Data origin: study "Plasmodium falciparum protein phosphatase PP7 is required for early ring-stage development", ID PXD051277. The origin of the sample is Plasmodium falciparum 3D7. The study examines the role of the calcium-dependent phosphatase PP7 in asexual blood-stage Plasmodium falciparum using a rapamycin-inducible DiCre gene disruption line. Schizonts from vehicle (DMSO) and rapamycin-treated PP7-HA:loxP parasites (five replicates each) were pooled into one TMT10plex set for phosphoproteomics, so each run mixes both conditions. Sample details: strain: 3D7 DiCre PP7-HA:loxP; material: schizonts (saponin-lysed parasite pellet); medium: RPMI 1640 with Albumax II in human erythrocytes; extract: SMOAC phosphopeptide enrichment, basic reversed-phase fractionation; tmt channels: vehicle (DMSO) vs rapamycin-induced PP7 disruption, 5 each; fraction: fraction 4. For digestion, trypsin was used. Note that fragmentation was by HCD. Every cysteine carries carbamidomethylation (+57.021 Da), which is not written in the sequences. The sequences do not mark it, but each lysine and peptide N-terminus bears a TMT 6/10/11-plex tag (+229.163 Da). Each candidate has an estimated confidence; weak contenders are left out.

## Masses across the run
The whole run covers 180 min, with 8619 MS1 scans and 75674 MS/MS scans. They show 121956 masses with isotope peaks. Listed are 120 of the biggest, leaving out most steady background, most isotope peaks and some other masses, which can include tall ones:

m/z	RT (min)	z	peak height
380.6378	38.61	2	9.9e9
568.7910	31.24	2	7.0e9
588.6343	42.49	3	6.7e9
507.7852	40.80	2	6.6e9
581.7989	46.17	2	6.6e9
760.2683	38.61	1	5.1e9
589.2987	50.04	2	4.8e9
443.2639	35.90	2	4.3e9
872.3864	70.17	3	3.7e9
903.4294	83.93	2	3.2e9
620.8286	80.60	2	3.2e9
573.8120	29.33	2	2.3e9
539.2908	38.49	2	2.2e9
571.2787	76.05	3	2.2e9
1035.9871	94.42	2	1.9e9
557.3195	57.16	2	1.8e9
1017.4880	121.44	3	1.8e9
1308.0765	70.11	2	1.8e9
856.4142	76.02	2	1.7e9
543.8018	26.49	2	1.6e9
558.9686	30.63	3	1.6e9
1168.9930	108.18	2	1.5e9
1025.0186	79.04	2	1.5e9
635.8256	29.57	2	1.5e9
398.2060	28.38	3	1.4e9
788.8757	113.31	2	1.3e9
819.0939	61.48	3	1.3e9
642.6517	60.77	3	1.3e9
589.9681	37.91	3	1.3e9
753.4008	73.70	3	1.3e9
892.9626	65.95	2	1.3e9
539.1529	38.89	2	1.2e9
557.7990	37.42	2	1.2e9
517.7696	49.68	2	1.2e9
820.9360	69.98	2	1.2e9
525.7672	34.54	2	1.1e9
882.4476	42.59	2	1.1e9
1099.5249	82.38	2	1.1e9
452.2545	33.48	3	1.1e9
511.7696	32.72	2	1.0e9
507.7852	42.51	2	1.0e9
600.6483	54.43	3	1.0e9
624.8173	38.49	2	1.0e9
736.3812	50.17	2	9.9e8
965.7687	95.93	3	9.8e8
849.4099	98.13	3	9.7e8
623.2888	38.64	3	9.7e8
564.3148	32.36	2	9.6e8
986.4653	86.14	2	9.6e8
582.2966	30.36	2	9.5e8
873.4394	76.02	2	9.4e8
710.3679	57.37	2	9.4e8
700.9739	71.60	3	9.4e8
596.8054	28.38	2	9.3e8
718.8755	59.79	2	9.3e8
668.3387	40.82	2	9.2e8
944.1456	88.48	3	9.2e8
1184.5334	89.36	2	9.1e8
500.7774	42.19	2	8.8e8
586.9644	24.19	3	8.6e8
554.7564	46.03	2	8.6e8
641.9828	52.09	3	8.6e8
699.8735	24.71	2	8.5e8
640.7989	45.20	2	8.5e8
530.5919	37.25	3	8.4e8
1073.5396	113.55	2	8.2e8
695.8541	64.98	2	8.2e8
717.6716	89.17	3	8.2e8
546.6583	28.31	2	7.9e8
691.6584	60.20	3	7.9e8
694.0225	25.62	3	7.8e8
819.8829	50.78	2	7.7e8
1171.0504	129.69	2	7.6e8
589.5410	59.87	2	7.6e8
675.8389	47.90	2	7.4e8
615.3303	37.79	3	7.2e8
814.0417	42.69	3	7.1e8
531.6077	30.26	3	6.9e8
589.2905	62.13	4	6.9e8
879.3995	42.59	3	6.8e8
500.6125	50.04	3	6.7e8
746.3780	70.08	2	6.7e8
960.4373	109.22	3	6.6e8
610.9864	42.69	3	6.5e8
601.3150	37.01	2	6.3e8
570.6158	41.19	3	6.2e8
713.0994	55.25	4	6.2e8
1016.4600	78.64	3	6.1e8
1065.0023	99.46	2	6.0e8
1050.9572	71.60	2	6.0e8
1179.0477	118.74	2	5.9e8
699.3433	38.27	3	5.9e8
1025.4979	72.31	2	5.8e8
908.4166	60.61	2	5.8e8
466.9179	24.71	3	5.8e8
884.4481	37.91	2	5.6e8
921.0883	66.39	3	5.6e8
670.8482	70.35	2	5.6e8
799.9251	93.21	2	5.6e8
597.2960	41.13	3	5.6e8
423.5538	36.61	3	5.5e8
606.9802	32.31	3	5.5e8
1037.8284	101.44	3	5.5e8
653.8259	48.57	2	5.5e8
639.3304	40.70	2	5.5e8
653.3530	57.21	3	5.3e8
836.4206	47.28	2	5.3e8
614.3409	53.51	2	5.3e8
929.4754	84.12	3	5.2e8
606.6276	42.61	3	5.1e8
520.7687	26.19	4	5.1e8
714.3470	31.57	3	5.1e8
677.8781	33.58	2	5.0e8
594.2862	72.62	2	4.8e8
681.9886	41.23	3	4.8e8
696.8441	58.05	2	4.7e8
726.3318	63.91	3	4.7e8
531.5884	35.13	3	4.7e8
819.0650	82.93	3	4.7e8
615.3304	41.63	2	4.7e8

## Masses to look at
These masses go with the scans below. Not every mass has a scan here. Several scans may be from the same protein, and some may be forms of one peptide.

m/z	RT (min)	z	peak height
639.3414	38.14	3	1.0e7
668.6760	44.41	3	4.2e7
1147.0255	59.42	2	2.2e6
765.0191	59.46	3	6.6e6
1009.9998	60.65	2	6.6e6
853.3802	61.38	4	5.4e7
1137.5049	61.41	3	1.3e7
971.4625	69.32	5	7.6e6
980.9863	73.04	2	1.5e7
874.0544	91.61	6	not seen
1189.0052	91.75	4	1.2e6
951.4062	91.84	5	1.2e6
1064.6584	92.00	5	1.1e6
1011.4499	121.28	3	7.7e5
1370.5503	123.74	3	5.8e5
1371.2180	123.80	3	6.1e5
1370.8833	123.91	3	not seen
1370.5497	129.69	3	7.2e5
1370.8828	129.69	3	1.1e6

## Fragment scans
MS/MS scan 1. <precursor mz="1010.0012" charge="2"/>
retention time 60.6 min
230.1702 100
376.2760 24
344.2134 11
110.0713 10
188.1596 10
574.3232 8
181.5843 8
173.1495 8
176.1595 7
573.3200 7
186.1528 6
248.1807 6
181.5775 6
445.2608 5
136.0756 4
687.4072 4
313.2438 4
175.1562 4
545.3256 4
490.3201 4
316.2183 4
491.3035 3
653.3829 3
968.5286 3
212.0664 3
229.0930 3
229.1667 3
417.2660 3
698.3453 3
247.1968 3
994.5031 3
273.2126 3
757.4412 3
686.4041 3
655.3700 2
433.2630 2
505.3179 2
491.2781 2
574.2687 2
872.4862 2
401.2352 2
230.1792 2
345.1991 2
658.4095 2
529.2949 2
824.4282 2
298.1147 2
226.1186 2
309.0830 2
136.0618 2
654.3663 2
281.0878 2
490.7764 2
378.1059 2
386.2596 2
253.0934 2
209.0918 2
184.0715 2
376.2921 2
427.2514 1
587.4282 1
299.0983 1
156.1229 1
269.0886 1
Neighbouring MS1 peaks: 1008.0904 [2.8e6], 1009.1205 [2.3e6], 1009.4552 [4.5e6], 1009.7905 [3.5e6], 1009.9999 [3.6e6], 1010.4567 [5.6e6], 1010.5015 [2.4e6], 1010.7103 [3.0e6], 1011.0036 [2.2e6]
Interpreted peaks: 136.0756 = Imm-Y, 230.1702 = tag ion, 316.2183 = a1, 344.2134 = b1, 376.2760 = y1, 417.2660 = a2, 427.2514 = b2-H2O, 445.2608 = b2, 491.3035 = y2, 545.3256 = a3, 573.3200 = b3, 654.3663 = y3, 658.4095 = a4, 686.4041 = b4, 757.4412 = b5
Putative peptide: NTQLANNS[+79.9663]NVYDK (high, 98%)
Protein: Uncharacterized protein (PF3D7_0522100, Q8I3P2)

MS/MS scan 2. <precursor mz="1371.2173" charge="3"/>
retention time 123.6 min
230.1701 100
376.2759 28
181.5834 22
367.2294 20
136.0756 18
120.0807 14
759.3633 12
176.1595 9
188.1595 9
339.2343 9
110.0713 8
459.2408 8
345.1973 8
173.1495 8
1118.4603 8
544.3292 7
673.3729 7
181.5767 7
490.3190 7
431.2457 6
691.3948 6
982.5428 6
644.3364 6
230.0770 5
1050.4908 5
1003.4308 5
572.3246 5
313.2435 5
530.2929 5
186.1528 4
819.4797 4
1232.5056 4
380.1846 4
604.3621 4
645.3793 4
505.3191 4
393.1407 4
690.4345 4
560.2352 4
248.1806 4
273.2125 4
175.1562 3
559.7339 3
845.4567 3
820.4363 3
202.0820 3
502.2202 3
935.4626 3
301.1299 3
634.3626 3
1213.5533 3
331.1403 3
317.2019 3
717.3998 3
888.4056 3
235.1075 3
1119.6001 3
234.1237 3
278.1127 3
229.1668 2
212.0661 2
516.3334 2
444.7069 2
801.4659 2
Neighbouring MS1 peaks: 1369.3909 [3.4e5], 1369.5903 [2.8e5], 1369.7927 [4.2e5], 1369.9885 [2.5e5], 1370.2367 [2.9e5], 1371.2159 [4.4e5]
Interpreted peaks: 110.0713 = Imm-H, 120.0807 = Imm-F, 136.0756 = Imm-Y, 230.1701 = tag ion, 339.2343 = a1, 367.2294 = b1, 376.2759 = y1, 380.1846 = b4^2, 393.1407 = int(YND), 444.7069 = b5^2, 490.3190 = y2, 502.2202 = b6^2, 530.2929 = b2, 559.7339 = b7^2, 560.2352 = b7^2 M+1, 604.3621 = y3, 644.3364 = b3, 691.3948 = y4, 759.3633 = b4, 820.4363 = y5, 888.4056 = b5, 935.4626 = y6, 1003.4308 = b6, 1050.4908 = y7, 1118.4603 = b7, 1213.5533 = y8, 1232.5056 = b8
Putative peptide: HYNDEDDNYDSNFYNDFFS[+79.9663]NAYDDESNNK picked at isotope +2 (low, 40%) / HYNDEDDNYDS[+79.9663]NFYNDFFSNAYDDESNNK picked at isotope +2 (very low, 20%) / HYNDEDDNYDSNFY[+79.9663]NDFFSNAYDDESNNK picked at isotope +2 (very low, 15%) / HYNDEDDNY[+79.9663]DSNFYNDFFSNAYDDESNNK picked at isotope +2 (very low, 15%)
The fragments leave the site open.
Protein: Uncharacterized protein (PF3D7_0604300, C6KSP1)

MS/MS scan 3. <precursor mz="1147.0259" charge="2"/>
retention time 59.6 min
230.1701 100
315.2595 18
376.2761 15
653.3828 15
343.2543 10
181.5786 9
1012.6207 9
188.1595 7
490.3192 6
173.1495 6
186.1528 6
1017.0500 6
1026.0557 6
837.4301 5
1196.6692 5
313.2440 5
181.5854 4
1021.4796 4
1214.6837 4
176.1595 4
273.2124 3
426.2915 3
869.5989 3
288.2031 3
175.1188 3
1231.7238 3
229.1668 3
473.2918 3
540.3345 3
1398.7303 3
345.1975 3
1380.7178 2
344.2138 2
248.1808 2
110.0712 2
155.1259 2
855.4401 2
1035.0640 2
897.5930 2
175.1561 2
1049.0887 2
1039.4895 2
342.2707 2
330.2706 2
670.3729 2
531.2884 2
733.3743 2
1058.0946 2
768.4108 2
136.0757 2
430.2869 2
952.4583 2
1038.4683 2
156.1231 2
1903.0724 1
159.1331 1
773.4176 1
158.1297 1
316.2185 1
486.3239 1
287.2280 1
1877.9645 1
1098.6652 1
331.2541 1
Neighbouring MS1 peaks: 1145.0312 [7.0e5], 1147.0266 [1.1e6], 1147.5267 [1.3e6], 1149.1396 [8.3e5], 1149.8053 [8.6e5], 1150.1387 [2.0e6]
Interpreted peaks: 136.0757 = Imm-Y, 230.1701 = tag ion, 315.2595 = a1, 343.2543 = b1, 376.2761 = y1, 426.2915 = b2-CH4SO, 473.2918 = y2-NH3, 490.3192 = y2, 540.3345 = b3-CH4SO, 653.3828 = y3, 768.4108 = y4, 837.4301 = y5-H3PO4, 897.5930 = b4-CH4SO, 952.4583 = y6-H3PO4, 1012.6207 = b5-CH4SO
Putative peptide: IM[+15.9949]NKDS[+79.9663]DS[+79.9663]DYNK (fairly high, 95%)
Protein: Uncharacterized protein (PF3D7_0604300, C6KSP1)

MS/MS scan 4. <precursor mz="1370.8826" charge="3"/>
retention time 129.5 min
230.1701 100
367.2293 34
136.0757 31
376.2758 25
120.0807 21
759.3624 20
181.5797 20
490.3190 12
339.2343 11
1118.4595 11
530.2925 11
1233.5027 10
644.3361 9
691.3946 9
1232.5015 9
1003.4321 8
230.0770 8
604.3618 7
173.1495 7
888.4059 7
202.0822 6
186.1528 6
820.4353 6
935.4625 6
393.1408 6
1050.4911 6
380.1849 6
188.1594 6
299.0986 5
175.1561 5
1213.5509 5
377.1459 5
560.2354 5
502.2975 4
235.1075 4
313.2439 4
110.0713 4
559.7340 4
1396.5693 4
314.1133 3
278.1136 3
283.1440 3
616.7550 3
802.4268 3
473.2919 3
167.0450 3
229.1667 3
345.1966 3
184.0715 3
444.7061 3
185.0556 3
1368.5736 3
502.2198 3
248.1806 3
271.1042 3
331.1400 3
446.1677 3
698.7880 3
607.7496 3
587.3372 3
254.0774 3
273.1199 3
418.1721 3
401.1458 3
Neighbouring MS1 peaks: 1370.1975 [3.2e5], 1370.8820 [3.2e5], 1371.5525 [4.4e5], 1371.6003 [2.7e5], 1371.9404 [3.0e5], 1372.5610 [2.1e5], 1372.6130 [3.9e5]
Interpreted peaks: 110.0713 = Imm-H, 120.0807 = Imm-F, 136.0757 = Imm-Y, 184.0715 = int(SN-H2O), 202.0822 = int(SN), 230.0770 = int(ND), 230.1701 = tag ion, 235.1075 = int(AY), 278.1136 = int(YN), 339.2343 = a1, 367.2293 = b1, 376.2758 = y1, 377.1459 = int(NDF), 380.1849 = b4^2, 393.1408 = int(YND), 444.7061 = b5^2, 473.2919 = y2-NH3, 490.3190 = y2, 502.2198 = b6^2, 502.2975 = a2, 530.2925 = b2, 559.7340 = b7^2, 560.2354 = b7^2 M+1, 587.3372 = y3-NH3, 604.3618 = y3, 607.7496 = b8-H2O^2, 616.7550 = b8^2, 644.3361 = b3, 691.3946 = y4, 759.3624 = b4, 802.4268 = y5-H2O, 820.4353 = y5, 888.4059 = b5, 935.4625 = y6, 1003.4321 = b6, 1050.4911 = y7, 1118.4595 = b7, 1213.5509 = y8, 1232.5015 = b8, 1233.5027 = b8 M+1
Putative peptide: HYNDEDDNYDSNFYNDFFS[+79.9663]NAYDDESNNK picked at isotope +1 (low, 45%) / HYNDEDDNYDS[+79.9663]NFYNDFFSNAYDDESNNK picked at isotope +1 (very low, 20%) / HYNDEDDNYDSNFY[+79.9663]NDFFSNAYDDESNNK picked at isotope +1 (very low, 20%) / HYNDEDDNY[+79.9663]DSNFYNDFFSNAYDDESNNK picked at isotope +1 (very low, 10%)
The fragments leave the site open.
Protein: Uncharacterized protein (PF3D7_0604300, C6KSP1)

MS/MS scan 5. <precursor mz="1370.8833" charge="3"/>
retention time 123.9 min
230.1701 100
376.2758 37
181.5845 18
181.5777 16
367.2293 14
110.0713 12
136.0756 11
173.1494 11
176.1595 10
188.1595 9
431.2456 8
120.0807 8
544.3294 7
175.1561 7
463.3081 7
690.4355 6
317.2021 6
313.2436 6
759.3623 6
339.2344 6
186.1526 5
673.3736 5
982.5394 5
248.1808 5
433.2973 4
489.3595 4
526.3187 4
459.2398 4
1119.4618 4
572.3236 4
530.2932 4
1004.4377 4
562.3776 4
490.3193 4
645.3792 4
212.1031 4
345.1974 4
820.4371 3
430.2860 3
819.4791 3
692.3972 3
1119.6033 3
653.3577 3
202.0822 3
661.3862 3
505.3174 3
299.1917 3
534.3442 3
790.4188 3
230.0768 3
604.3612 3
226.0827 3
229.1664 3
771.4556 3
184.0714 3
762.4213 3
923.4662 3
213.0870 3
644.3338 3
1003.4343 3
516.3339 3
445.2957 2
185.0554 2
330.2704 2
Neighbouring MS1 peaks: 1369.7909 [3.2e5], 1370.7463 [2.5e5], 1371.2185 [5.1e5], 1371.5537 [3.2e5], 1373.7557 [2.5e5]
Interpreted peaks: 110.0713 = Imm-H, 120.0807 = Imm-F, 136.0756 = Imm-Y, 230.1701 = tag ion, 339.2344 = a1, 367.2293 = b1, 376.2758 = y1, 490.3193 = y2, 530.2932 = b2, 604.3612 = y3, 644.3338 = b3, 759.3623 = b4, 820.4371 = y5, 1003.4343 = b6, 1004.4377 = b6 M+1
Putative peptide: HYNDEDDNYDSNFYNDFFS[+79.9663]NAYDDESNNK picked at isotope +1 (very low, 25%) / HYNDEDDNY[+79.9663]DSNFYNDFFSNAYDDESNNK picked at isotope +1 (very low, 20%) / HYNDEDDNYDS[+79.9663]NFYNDFFSNAYDDESNNK picked at isotope +1 (very low, 10%) / HYNDEDDNYDSNFYNDFFSNAY[+79.9663]DDESNNK picked at isotope +1 (very low, 10%)
The fragments leave the site open.
Protein: Uncharacterized protein (PF3D7_0604300, C6KSP1), if the peptide is right

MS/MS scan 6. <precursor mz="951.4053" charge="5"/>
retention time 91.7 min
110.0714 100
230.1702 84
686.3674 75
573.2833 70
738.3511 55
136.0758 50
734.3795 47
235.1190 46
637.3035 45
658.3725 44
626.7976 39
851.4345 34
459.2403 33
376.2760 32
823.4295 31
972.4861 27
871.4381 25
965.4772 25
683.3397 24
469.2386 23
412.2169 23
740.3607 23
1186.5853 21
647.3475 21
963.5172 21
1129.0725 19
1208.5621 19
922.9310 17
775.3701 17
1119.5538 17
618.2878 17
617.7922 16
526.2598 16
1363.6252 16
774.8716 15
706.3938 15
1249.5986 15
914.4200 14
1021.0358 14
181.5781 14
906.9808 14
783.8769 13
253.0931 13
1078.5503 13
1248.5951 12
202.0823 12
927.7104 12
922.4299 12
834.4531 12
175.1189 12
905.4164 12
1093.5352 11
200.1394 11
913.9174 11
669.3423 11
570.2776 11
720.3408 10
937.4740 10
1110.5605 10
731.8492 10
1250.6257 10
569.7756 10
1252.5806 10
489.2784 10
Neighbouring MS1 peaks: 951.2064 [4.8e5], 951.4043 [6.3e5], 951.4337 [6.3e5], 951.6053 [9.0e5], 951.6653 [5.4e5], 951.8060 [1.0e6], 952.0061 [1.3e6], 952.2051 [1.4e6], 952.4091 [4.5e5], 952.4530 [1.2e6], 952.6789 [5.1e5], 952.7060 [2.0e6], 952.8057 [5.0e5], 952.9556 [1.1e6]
Interpreted peaks: 110.0714 = Imm-H, 136.0758 = Imm-Y, 175.1189 = y1, 202.0823 = int(NS), 230.1702 = tag ion, 235.1190 = int(PH), 253.0931 = int(HD), 412.2169 = b5^2, 459.2403 = b2, 469.2386 = b6^2, 489.2784 = y4, 526.2598 = b7^2, 569.7756 = b8^2, 570.2776 = b8^2 M+1, 573.2833 = b3, 617.7922 = b9-H2O^2, 618.2878 = b9-NH3^2, 626.7976 = b9^2, 647.3475 = y6, 658.3725 = a4, 669.3423 = b4-NH3, 683.3397 = b10^2, 686.3674 = b4, 731.8492 = b11-NH3^2, 734.3795 = y7, 740.3607 = b11^2, 774.8716 = b12-H2O^2, 775.3701 = b12-NH3^2, 783.8769 = b12^2, 823.4295 = b5, 871.4381 = y8, 913.9174 = b14-NH3^2, 914.4200 = b14-NH3^2 M+1, 922.4299 = b14^2, 922.9310 = b14^2 M+1, 937.4740 = b6, 972.4861 = y9, 1119.5538 = y10, 1248.5951 = y11, 1249.5986 = y11 M+1, 1252.5806 = b9, 1363.6252 = y12
Putative peptide: NDNIHNNSNINSYNIYPHS[+79.9663]DIS[+79.9663]S[+79.9663]VAHDEFTHSSASINR (very low, 30%) / NDNIHNNSNINSYNIY[+79.9663]PHS[+79.9663]DISS[+79.9663]VAHDEFTHSSASINR (very low, 20%) / NDNIHNNSNINSYNIY[+79.9663]PHS[+79.9663]DIS[+79.9663]SVAHDEFTHSSASINR (very low, 15%) / NDNIHNNSNINSYNIY[+79.9663]PHSDIS[+79.9663]S[+79.9663]VAHDEFTHSSASINR (very low, 10%)
The fragments leave the site open.
Protein: Uncharacterized protein (PF3D7_0522100, Q8I3P2), if the peptide is right

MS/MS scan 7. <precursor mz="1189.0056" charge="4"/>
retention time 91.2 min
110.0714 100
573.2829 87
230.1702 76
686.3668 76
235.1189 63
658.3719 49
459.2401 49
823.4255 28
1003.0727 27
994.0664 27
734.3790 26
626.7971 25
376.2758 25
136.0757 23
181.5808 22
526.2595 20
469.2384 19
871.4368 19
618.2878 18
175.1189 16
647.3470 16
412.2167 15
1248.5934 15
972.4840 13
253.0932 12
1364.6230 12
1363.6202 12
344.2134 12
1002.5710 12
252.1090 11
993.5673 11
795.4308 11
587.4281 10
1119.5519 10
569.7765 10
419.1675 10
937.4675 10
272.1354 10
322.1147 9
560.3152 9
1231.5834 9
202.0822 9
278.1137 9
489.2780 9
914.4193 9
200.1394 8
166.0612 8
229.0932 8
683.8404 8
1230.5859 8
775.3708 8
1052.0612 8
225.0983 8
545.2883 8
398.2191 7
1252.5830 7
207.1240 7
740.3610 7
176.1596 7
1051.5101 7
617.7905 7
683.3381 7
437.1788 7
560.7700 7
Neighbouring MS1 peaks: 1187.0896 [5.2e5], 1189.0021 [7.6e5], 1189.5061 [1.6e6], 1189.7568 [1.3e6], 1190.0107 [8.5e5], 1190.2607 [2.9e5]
Interpreted peaks: 110.0714 = Imm-H, 136.0757 = Imm-Y, 175.1189 = y1, 202.0822 = int(NS), 207.1240 = int(PH-CO), 225.0983 = int(HS), 229.0932 = int(NN), 230.1702 = tag ion, 235.1189 = int(PH), 252.1090 = int(HN), 253.0932 = int(HD), 272.1354 = y2-NH3, 278.1137 = int(YN), 344.2134 = b1, 412.2167 = b5^2, 459.2401 = b2, 469.2384 = b6^2, 489.2780 = y4, 526.2595 = b7^2, 545.2883 = a3, 560.3152 = y5, 560.7700 = b8-H2O^2, 569.7765 = b8^2, 573.2829 = b3, 617.7905 = b9-H2O^2, 618.2878 = b9-NH3^2, 626.7971 = b9^2, 647.3470 = y6, 658.3719 = a4, 683.3381 = b10^2, 683.8404 = b10^2 M+1, 686.3668 = b4, 734.3790 = y7, 740.3610 = b11^2, 795.4308 = a5, 823.4255 = b5, 871.4368 = y8, 914.4193 = y17-NH3^2, 937.4675 = b6, 972.4840 = y9, 1051.5101 = b7, 1119.5519 = y10, 1230.5859 = y11-H2O, 1231.5834 = y11-H2O M+1, 1248.5934 = y11, 1252.5830 = b9, 1363.6202 = y12, 1364.6230 = y12 M+1
Putative peptide: NDNIHNNSNINS[+79.9663]YNIY[+79.9663]PHS[+79.9663]DISSVAHDEFTHSSASINR (very low, 15%) / NDNIHNNSNINS[+79.9663]YNIY[+79.9663]PHSDISS[+79.9663]VAHDEFTHSSASINR (very low, 15%) / NDNIHNNSNINS[+79.9663]YNIY[+79.9663]PHSDIS[+79.9663]SVAHDEFTHSSASINR (very low, 10%) / NDNIHNNSNINS[+79.9663]Y[+79.9663]NIYPHS[+79.9663]DISSVAHDEFTHSSASINR (very low, 10%)
The fragments leave the site open.
Protein: Uncharacterized protein (PF3D7_0522100, Q8I3P2), if the peptide is right

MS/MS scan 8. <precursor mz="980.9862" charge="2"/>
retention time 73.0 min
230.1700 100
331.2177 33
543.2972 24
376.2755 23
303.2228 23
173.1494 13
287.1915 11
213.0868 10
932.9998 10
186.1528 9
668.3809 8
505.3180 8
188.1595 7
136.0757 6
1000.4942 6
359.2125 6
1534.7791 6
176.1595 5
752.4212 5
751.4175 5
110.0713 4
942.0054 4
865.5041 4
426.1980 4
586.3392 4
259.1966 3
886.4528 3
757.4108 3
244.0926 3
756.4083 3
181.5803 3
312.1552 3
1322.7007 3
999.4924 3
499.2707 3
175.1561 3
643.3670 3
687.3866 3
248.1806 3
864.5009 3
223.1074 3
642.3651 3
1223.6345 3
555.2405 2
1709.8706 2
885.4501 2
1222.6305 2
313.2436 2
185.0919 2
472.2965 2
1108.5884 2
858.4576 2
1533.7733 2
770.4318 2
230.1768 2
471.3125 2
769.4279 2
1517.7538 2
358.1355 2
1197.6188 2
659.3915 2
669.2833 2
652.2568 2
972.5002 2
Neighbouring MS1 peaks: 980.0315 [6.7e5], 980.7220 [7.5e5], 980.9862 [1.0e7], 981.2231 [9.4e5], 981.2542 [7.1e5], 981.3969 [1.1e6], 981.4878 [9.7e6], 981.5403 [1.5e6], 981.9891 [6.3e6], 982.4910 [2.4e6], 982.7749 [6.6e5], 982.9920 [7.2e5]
Interpreted peaks: 136.0757 = Imm-Y, 230.1700 = tag ion, 303.2228 = a1, 312.1552 = int(PDV), 331.2177 = b1, 358.1355 = int(NEN), 376.2755 = y1, 426.1980 = int(PDVN), 505.3180 = y2, 543.2972 = b3, 555.2405 = int(PDVNE), 642.3651 = b4, 668.3809 = y3, 669.2833 = int(PDVNEN), 751.4175 = y4-H3PO4, 756.4083 = b5, 864.5009 = y5-H3PO4, 885.4501 = b6, 999.4924 = b7
Putative peptide: TPDVNENIT[+79.9663]YEK (high, 99%)
Protein: Uncharacterized protein (PF3D7_0522100, Q8I3P2)

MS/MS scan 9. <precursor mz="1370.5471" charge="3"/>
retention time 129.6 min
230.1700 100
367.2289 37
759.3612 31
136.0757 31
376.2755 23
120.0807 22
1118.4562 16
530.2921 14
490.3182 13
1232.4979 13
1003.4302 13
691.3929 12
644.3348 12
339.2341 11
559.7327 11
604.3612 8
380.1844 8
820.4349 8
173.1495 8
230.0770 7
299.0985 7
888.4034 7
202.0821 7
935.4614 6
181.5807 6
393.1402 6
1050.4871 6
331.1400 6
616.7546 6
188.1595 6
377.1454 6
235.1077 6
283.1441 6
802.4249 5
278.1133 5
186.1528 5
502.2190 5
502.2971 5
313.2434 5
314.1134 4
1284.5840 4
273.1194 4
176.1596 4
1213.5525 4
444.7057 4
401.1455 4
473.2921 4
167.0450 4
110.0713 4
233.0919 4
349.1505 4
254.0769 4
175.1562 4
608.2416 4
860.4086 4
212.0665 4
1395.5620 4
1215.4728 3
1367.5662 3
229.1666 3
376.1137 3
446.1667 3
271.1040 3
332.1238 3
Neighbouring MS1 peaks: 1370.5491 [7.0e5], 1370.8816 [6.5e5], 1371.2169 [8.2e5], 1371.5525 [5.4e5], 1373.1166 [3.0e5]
Interpreted peaks: 110.0713 = Imm-H, 120.0807 = Imm-F, 136.0757 = Imm-Y, 202.0821 = int(SN), 230.0770 = int(ND), 230.1700 = tag ion, 235.1077 = int(AY), 278.1133 = int(YN), 331.1400 = int(SNF-H2O), 339.2341 = a1, 349.1505 = int(SNF), 367.2289 = b1, 376.2755 = y1, 377.1454 = int(NDF), 380.1844 = b4^2, 393.1402 = int(YND), 444.7057 = b5^2, 473.2921 = y2-NH3, 490.3182 = y2, 502.2190 = b6^2, 502.2971 = a2, 530.2921 = b2, 559.7327 = b7^2, 604.3612 = y3, 608.2416 = b8-NH3^2, 616.7546 = b8^2, 644.3348 = b3, 691.3929 = y4, 759.3612 = b4, 802.4249 = y5-H2O, 820.4349 = y5, 860.4086 = a5, 888.4034 = b5, 935.4614 = y6, 1003.4302 = b6, 1050.4871 = y7, 1118.4562 = b7, 1213.5525 = y8, 1215.4728 = b8-NH3, 1232.4979 = b8, 1284.5840 = y9, 1367.5662 = a9, 1395.5620 = b9
Putative peptide: HYNDEDDNYDSNFYNDFFS[+79.9663]NAYDDESNNK (low, 45%) / HYNDEDDNYDS[+79.9663]NFYNDFFSNAYDDESNNK (very low, 30%) / HYNDEDDNYDSNFY[+79.9663]NDFFSNAYDDESNNK (very low, 20%)
The fragments leave the site open.
Protein: Uncharacterized protein (PF3D7_0604300, C6KSP1)

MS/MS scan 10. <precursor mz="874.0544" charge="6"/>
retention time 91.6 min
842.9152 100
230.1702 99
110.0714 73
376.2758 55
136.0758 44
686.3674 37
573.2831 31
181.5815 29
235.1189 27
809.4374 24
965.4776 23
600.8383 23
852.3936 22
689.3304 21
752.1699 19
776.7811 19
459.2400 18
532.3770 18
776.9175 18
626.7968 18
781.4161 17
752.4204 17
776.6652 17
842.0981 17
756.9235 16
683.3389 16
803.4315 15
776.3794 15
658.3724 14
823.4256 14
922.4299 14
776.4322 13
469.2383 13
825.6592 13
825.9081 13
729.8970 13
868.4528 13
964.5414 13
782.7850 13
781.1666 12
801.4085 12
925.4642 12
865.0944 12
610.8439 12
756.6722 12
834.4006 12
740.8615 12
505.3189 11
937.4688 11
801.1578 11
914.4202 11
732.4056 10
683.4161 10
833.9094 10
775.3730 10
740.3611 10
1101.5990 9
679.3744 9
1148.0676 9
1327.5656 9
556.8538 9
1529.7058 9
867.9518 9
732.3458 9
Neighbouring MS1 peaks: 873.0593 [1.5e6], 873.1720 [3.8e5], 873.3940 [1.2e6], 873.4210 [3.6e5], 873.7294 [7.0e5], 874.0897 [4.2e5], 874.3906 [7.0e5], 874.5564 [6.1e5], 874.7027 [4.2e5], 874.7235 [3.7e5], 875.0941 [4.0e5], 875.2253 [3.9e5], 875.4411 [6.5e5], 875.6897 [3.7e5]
Interpreted peaks: 110.0714 = Imm-H, 136.0758 = Imm-Y, 230.1702 = tag ion, 376.2758 = y1, 459.2400 = b2, 469.2383 = b6^2, 505.3189 = y2, 573.2831 = b3, 610.8439 = y9^2, 626.7968 = b9^2, 658.3724 = a4, 679.3744 = y10^2, 683.3389 = b10^2, 686.3674 = b4, 729.8970 = y11^2, 740.3611 = b11^2, 740.8615 = b11^2 M+1, 775.3730 = y18^3, 803.4315 = y12^2, 823.4256 = b5, 867.9518 = y13^2, 868.4528 = y13^2 M+1, 922.4299 = b14^2, 925.4642 = y14^2, 937.4688 = b6
Putative peptide: NDNIHNNSNINSYNIYPHS[+79.9663]DIS[+79.9663]S[+79.9663]VAHDEFTHSSASINREK (very low, 35%) / NDNIHNNSNINSYNIY[+79.9663]PHS[+79.9663]DISS[+79.9663]VAHDEFTHSSASINREK (very low, 15%) / NDNIHNNSNINSYNIY[+79.9663]PHS[+79.9663]DIS[+79.9663]SVAHDEFTHSSASINREK (very low, 15%) / NDNIHNNSNINSYNIY[+79.9663]PHSDIS[+79.9663]S[+79.9663]VAHDEFTHSSASINREK (very low, 10%)
The fragments leave the site open.
Protein: Uncharacterized protein (PF3D7_0522100, Q8I3P2), if the peptide is right

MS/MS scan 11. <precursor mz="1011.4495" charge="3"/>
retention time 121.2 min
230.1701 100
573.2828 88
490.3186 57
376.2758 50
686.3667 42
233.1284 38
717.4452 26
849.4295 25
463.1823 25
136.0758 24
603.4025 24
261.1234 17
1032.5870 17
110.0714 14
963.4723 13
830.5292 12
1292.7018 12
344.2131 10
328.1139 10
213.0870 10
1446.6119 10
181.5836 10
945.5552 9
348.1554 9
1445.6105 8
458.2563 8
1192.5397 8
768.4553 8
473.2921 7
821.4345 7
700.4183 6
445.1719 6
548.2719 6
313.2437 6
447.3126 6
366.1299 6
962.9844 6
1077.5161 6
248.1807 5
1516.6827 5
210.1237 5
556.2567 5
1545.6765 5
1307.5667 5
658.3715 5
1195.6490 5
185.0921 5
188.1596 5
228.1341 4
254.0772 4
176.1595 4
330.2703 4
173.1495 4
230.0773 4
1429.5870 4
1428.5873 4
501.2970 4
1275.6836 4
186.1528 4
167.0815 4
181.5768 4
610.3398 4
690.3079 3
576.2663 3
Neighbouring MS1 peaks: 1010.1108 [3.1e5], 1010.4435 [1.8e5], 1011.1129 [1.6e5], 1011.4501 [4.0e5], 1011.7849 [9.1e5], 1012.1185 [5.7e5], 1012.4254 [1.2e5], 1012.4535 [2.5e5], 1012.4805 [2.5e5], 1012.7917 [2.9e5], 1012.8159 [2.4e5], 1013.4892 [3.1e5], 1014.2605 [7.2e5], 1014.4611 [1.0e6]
Interpreted peaks: 136.0758 = Imm-Y, 228.1341 = int(LN), 230.0773 = int(ND), 230.1701 = tag ion, 233.1284 = int(PY-CO), 261.1234 = int(PY), 344.2131 = b1, 348.1554 = int(PYS), 366.1299 = int(YSD), 376.2758 = y1, 458.2563 = b2, 463.1823 = int(PYSD), 473.2921 = y2-NH3, 490.3186 = y2, 556.2567 = b3-NH3, 573.2828 = b3, 576.2663 = int(PYSDL), 603.4025 = y3, 658.3715 = a4, 686.3667 = b4, 690.3079 = int(PYSDLN), 700.4183 = y4-NH3, 717.4452 = y4, 821.4345 = a5, 830.5292 = y5, 849.4295 = b5, 945.5552 = y6, 963.4723 = b6, 1032.5870 = y7, 1077.5161 = b7, 1192.5397 = b8, 1195.6490 = y8, 1275.6836 = y9-NH3, 1292.7018 = y9, 1307.5667 = b9
Putative peptide: NNDIYNNDDS[+79.9663]S[+79.9663]VPYSDLNINK (high, 99%)
Protein: Uncharacterized protein (PF3D7_0522100, Q8I3P2)

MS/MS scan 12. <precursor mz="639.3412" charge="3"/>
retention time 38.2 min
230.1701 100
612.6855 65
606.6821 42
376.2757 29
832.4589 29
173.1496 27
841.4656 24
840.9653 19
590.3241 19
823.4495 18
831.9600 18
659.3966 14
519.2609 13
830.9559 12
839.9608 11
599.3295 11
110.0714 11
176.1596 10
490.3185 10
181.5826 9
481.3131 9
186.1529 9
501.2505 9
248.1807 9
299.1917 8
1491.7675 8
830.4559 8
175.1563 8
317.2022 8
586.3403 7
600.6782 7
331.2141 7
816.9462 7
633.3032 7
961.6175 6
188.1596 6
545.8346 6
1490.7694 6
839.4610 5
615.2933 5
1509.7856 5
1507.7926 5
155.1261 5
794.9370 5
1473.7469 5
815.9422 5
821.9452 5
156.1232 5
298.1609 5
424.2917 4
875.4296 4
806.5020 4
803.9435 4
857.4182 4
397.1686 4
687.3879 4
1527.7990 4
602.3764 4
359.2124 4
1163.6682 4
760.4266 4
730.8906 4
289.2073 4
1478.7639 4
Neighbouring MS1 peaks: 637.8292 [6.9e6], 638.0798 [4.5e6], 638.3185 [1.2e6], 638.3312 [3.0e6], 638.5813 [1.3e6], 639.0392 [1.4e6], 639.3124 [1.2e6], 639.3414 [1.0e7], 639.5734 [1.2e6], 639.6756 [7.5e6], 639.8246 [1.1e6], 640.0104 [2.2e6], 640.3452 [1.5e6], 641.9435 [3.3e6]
Interpreted peaks: 230.1701 = tag ion, 376.2757 = y1, 397.1686 = b1, 424.2917 = y3^2, 481.3131 = y4^2, 501.2505 = b3-H3PO4, 545.8346 = y5^2, 602.3764 = y6^2, 606.6821 = precursor-H3PO4^3, 615.2933 = b4-H3PO4, 659.3966 = y7^2, 760.4266 = y9^2, 857.4182 = b6-H3PO4, 961.6175 = y4
Putative peptide: S[+79.9663]SDNLENNKK (medium, 65%) / SS[+79.9663]DNLENNKK (very low, 30%)
The fragments leave the site open.
Protein: Uncharacterized protein (PF3D7_0522100, Q8I3P2)

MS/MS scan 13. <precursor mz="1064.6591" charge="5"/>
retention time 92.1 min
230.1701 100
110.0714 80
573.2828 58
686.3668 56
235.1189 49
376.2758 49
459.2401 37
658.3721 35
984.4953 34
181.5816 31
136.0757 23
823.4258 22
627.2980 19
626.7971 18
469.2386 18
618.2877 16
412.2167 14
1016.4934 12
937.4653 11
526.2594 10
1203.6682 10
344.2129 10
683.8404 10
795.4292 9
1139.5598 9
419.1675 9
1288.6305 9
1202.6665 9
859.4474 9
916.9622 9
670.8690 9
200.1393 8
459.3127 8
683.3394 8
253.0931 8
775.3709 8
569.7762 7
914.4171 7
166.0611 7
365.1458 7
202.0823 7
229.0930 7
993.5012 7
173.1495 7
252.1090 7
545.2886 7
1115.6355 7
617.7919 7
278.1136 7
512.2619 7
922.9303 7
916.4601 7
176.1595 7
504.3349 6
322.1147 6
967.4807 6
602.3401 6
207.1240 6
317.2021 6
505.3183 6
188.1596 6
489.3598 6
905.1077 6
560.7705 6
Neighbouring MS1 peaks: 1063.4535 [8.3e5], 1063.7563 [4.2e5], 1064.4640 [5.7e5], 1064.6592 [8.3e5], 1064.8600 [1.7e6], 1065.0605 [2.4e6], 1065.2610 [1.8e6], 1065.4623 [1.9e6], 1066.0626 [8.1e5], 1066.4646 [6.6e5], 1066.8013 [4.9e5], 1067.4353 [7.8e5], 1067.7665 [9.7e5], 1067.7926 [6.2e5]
Interpreted peaks: 110.0714 = Imm-H, 136.0757 = Imm-Y, 202.0823 = int(NS), 207.1240 = int(PH-CO), 229.0930 = int(NN), 230.1701 = tag ion, 235.1189 = int(PH), 252.1090 = int(HN), 253.0931 = int(HD), 278.1136 = int(YN), 344.2129 = b1, 365.1458 = int(NSY), 376.2758 = y1, 412.2167 = b5^2, 459.2401 = b2, 469.2386 = b6^2, 505.3183 = y2, 526.2594 = b7^2, 545.2886 = a3, 560.7705 = b8-H2O^2, 569.7762 = b8^2, 573.2828 = b3, 617.7919 = b9-H2O^2, 618.2877 = b9-NH3^2, 626.7971 = b9^2, 627.2980 = b9^2 M+1, 658.3721 = a4, 683.3394 = b10^2, 683.8404 = b10^2 M+1, 686.3668 = b4, 795.4292 = a5, 823.4258 = b5, 916.4601 = y14-H3PO4^2, 916.9622 = y14-H3PO4^2 M+1, 937.4653 = b6, 1115.6355 = y8-H3PO4, 1202.6665 = y9-H3PO4, 1203.6682 = y9-H3PO4 M+1
Putative peptide: NDNIHNNSNINSYNIYPHS[+79.9663]DIS[+79.9663]S[+79.9663]VAHDEFTHSSAS[+79.9663]INREK (very low, 15%) / NDNIHNNSNINSYNIYPHS[+79.9663]DIS[+79.9663]S[+79.9663]VAHDEFTHSS[+79.9663]ASINREK (very low, 10%) / NDNIHNNSNINSYNIY[+79.9663]PHS[+79.9663]DISS[+79.9663]VAHDEFTHSSAS[+79.9663]INREK (very low, 10%) / NDNIHNNSNINSYNIY[+79.9663]PHS[+79.9663]DIS[+79.9663]SVAHDEFTHSSAS[+79.9663]INREK (very low, 10%)
The fragments leave the site open.
Protein: Uncharacterized protein (PF3D7_0522100, Q8I3P2), if the peptide is right

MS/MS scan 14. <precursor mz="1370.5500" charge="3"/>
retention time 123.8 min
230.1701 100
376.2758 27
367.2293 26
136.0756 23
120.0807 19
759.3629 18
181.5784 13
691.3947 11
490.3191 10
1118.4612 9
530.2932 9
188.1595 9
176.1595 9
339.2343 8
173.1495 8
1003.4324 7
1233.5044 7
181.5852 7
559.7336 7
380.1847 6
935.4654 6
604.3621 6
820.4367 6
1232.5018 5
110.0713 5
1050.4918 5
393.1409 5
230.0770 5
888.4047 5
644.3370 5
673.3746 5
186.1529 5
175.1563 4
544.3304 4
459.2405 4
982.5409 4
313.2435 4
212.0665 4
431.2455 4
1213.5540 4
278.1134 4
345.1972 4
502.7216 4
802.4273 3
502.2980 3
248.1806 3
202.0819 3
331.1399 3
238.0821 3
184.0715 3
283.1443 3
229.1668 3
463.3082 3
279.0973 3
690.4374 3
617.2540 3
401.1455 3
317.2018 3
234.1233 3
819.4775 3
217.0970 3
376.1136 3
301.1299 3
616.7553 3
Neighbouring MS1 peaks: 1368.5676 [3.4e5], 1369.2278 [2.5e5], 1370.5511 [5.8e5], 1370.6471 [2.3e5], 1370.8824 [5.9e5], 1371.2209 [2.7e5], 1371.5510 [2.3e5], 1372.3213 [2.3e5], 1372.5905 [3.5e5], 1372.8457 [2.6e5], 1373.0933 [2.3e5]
Interpreted peaks: 110.0713 = Imm-H, 120.0807 = Imm-F, 136.0756 = Imm-Y, 184.0715 = int(SN-H2O), 202.0819 = int(SN), 230.0770 = int(ND), 230.1701 = tag ion, 278.1134 = int(YN), 279.0973 = int(YD), 339.2343 = a1, 367.2293 = b1, 376.2758 = y1, 380.1847 = b4^2, 393.1409 = int(YND), 490.3191 = y2, 502.2980 = a2, 530.2932 = b2, 559.7336 = b7^2, 604.3621 = y3, 616.7553 = b8^2, 617.2540 = b8^2 M+1, 644.3370 = b3, 691.3947 = y4, 759.3629 = b4, 802.4273 = y5-H2O, 820.4367 = y5, 888.4047 = b5, 935.4654 = y6, 1003.4324 = b6, 1050.4918 = y7, 1118.4612 = b7, 1213.5540 = y8, 1232.5018 = b8, 1233.5044 = b8 M+1
Putative peptide: HYNDEDDNYDSNFYNDFFS[+79.9663]NAYDDESNNK (low, 45%) / HYNDEDDNYDS[+79.9663]NFYNDFFSNAYDDESNNK (very low, 20%) / HYNDEDDNYDSNFY[+79.9663]NDFFSNAYDDESNNK (very low, 20%) / HYNDEDDNY[+79.9663]DSNFYNDFFSNAYDDESNNK (very low, 10%)
The fragments leave the site open.
Protein: Uncharacterized protein (PF3D7_0604300, C6KSP1)

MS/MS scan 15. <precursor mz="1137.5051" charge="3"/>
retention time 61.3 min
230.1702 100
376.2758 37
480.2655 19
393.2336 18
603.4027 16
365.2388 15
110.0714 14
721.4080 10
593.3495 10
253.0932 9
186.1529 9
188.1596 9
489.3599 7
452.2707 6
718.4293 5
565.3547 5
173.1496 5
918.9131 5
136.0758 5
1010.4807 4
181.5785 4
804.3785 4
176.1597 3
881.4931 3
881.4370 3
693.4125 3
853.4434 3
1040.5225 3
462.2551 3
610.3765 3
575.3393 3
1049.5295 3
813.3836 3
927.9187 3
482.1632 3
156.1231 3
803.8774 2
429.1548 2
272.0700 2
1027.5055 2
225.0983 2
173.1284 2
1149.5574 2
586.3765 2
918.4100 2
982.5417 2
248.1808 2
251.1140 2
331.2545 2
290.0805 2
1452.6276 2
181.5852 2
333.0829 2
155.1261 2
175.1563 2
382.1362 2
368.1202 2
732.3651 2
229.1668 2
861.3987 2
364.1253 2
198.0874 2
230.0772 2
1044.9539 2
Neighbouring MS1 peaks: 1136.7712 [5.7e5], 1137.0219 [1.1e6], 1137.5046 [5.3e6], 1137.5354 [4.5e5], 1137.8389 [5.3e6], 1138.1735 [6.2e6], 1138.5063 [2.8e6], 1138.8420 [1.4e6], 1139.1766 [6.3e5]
Interpreted peaks: 110.0714 = Imm-H, 136.0758 = Imm-Y, 225.0983 = int(DH-CO), 230.0772 = int(DN), 230.1702 = tag ion, 253.0932 = int(DH), 272.0700 = int(CE-H2O), 290.0805 = int(CE), 364.1253 = int(HDE-H2O), 365.2388 = a1, 368.1202 = int(DHD), 376.2758 = y1, 382.1362 = int(HDE), 393.2336 = b1, 452.2707 = a2, 462.2551 = b2-H2O, 480.2655 = b2, 482.1632 = int(DNDH), 489.3599 = y2, 565.3547 = a3, 575.3393 = b3-H2O, 586.3765 = y3-NH3, 593.3495 = b3, 603.4027 = y3, 693.4125 = a4, 718.4293 = y4, 721.4080 = b4, 803.8774 = b11-H3PO4^2, 804.3785 = b11-H3PO4^2 M+1, 853.4434 = a5, 881.4370 = b5, 881.4931 = y5, 918.4100 = b13-H3PO4^2, 982.5417 = y6, 1010.4807 = b6, 1149.5574 = b7-NH3
Putative peptide: YSLQCERQNT[+79.9663]DNDHDENTYDNIK (high, 99%)
Protein: Uncharacterized protein (PF3D7_0604300, C6KSP1)

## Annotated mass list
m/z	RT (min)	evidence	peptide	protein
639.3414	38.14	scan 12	S[+79.9663]SDNLENNKK (site uncertain)	Uncharacterized protein (Q8I3P2)
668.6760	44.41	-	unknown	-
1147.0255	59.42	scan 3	IM[+15.9949]NKDS[+79.9663]DS[+79.9663]DYNK	Uncharacterized protein (C6KSP1)
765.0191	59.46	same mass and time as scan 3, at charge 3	IM[+15.9949]NKDS[+79.9663]DS[+79.9663]DYNK	Uncharacterized protein (C6KSP1)
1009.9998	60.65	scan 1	NTQLANNS[+79.9663]NVYDK	Uncharacterized protein (Q8I3P2)
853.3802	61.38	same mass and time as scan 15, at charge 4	YSLQCERQNT[+79.9663]DNDHDENTYDNIK	Uncharacterized protein (C6KSP1)
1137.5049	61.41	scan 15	YSLQCERQNT[+79.9663]DNDHDENTYDNIK	Uncharacterized protein (C6KSP1)
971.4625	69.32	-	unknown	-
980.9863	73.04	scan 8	TPDVNENIT[+79.9663]YEK	Uncharacterized protein (Q8I3P2)
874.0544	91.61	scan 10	NDNIHNNSNINSYNIYPHS[+79.9663]DIS[+79.9663]S[+79.9663]VAHDEFTHSSASINREK (only a guess)	Uncharacterized protein (Q8I3P2), if the peptide is right
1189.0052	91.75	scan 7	NDNIHNNSNINS[+79.9663]YNIY[+79.9663]PHS[+79.9663]DISSVAHDEFTHSSASINR (only a guess)	Uncharacterized protein (Q8I3P2), if the peptide is right
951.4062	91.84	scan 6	NDNIHNNSNINSYNIYPHS[+79.9663]DIS[+79.9663]S[+79.9663]VAHDEFTHSSASINR (only a guess)	Uncharacterized protein (Q8I3P2), if the peptide is right
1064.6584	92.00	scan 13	NDNIHNNSNINSYNIYPHS[+79.9663]DIS[+79.9663]S[+79.9663]VAHDEFTHSSAS[+79.9663]INREK (only a guess)	Uncharacterized protein (Q8I3P2), if the peptide is right
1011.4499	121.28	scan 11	NNDIYNNDDS[+79.9663]S[+79.9663]VPYSDLNINK	Uncharacterized protein (Q8I3P2)
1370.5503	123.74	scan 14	HYNDEDDNYDSNFYNDFFS[+79.9663]NAYDDESNNK (site uncertain)	Uncharacterized protein (C6KSP1)
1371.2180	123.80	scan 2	HYNDEDDNYDSNFYNDFFS[+79.9663]NAYDDESNNK picked at isotope +2 (site uncertain)	Uncharacterized protein (C6KSP1)
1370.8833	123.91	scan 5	HYNDEDDNYDSNFYNDFFS[+79.9663]NAYDDESNNK picked at isotope +1 (only a guess)	Uncharacterized protein (C6KSP1), if the peptide is right
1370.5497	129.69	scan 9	HYNDEDDNYDSNFYNDFFS[+79.9663]NAYDDESNNK (site uncertain)	Uncharacterized protein (C6KSP1)
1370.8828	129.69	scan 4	HYNDEDDNYDSNFYNDFFS[+79.9663]NAYDDESNNK picked at isotope +1 (site uncertain)	Uncharacterized protein (C6KSP1)

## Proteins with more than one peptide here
- Scans 1, 8, 11 and 12: 4 peptides of Uncharacterized protein (PF3D7_0522100, Q8I3P2). These scans cover residues 55-75, 166-178, 582-593 and 621-630 of its 763 residues. Scans 6, 7, 10 and 13 may belong here too.
- Scans 2, 3, 4, 9, 14 and 15: 3 peptides of Uncharacterized protein (PF3D7_0604300, C6KSP1). These scans cover residues 333-344, 384-412 and 563-585 of its 773 residues. Scan 5 may belong here too.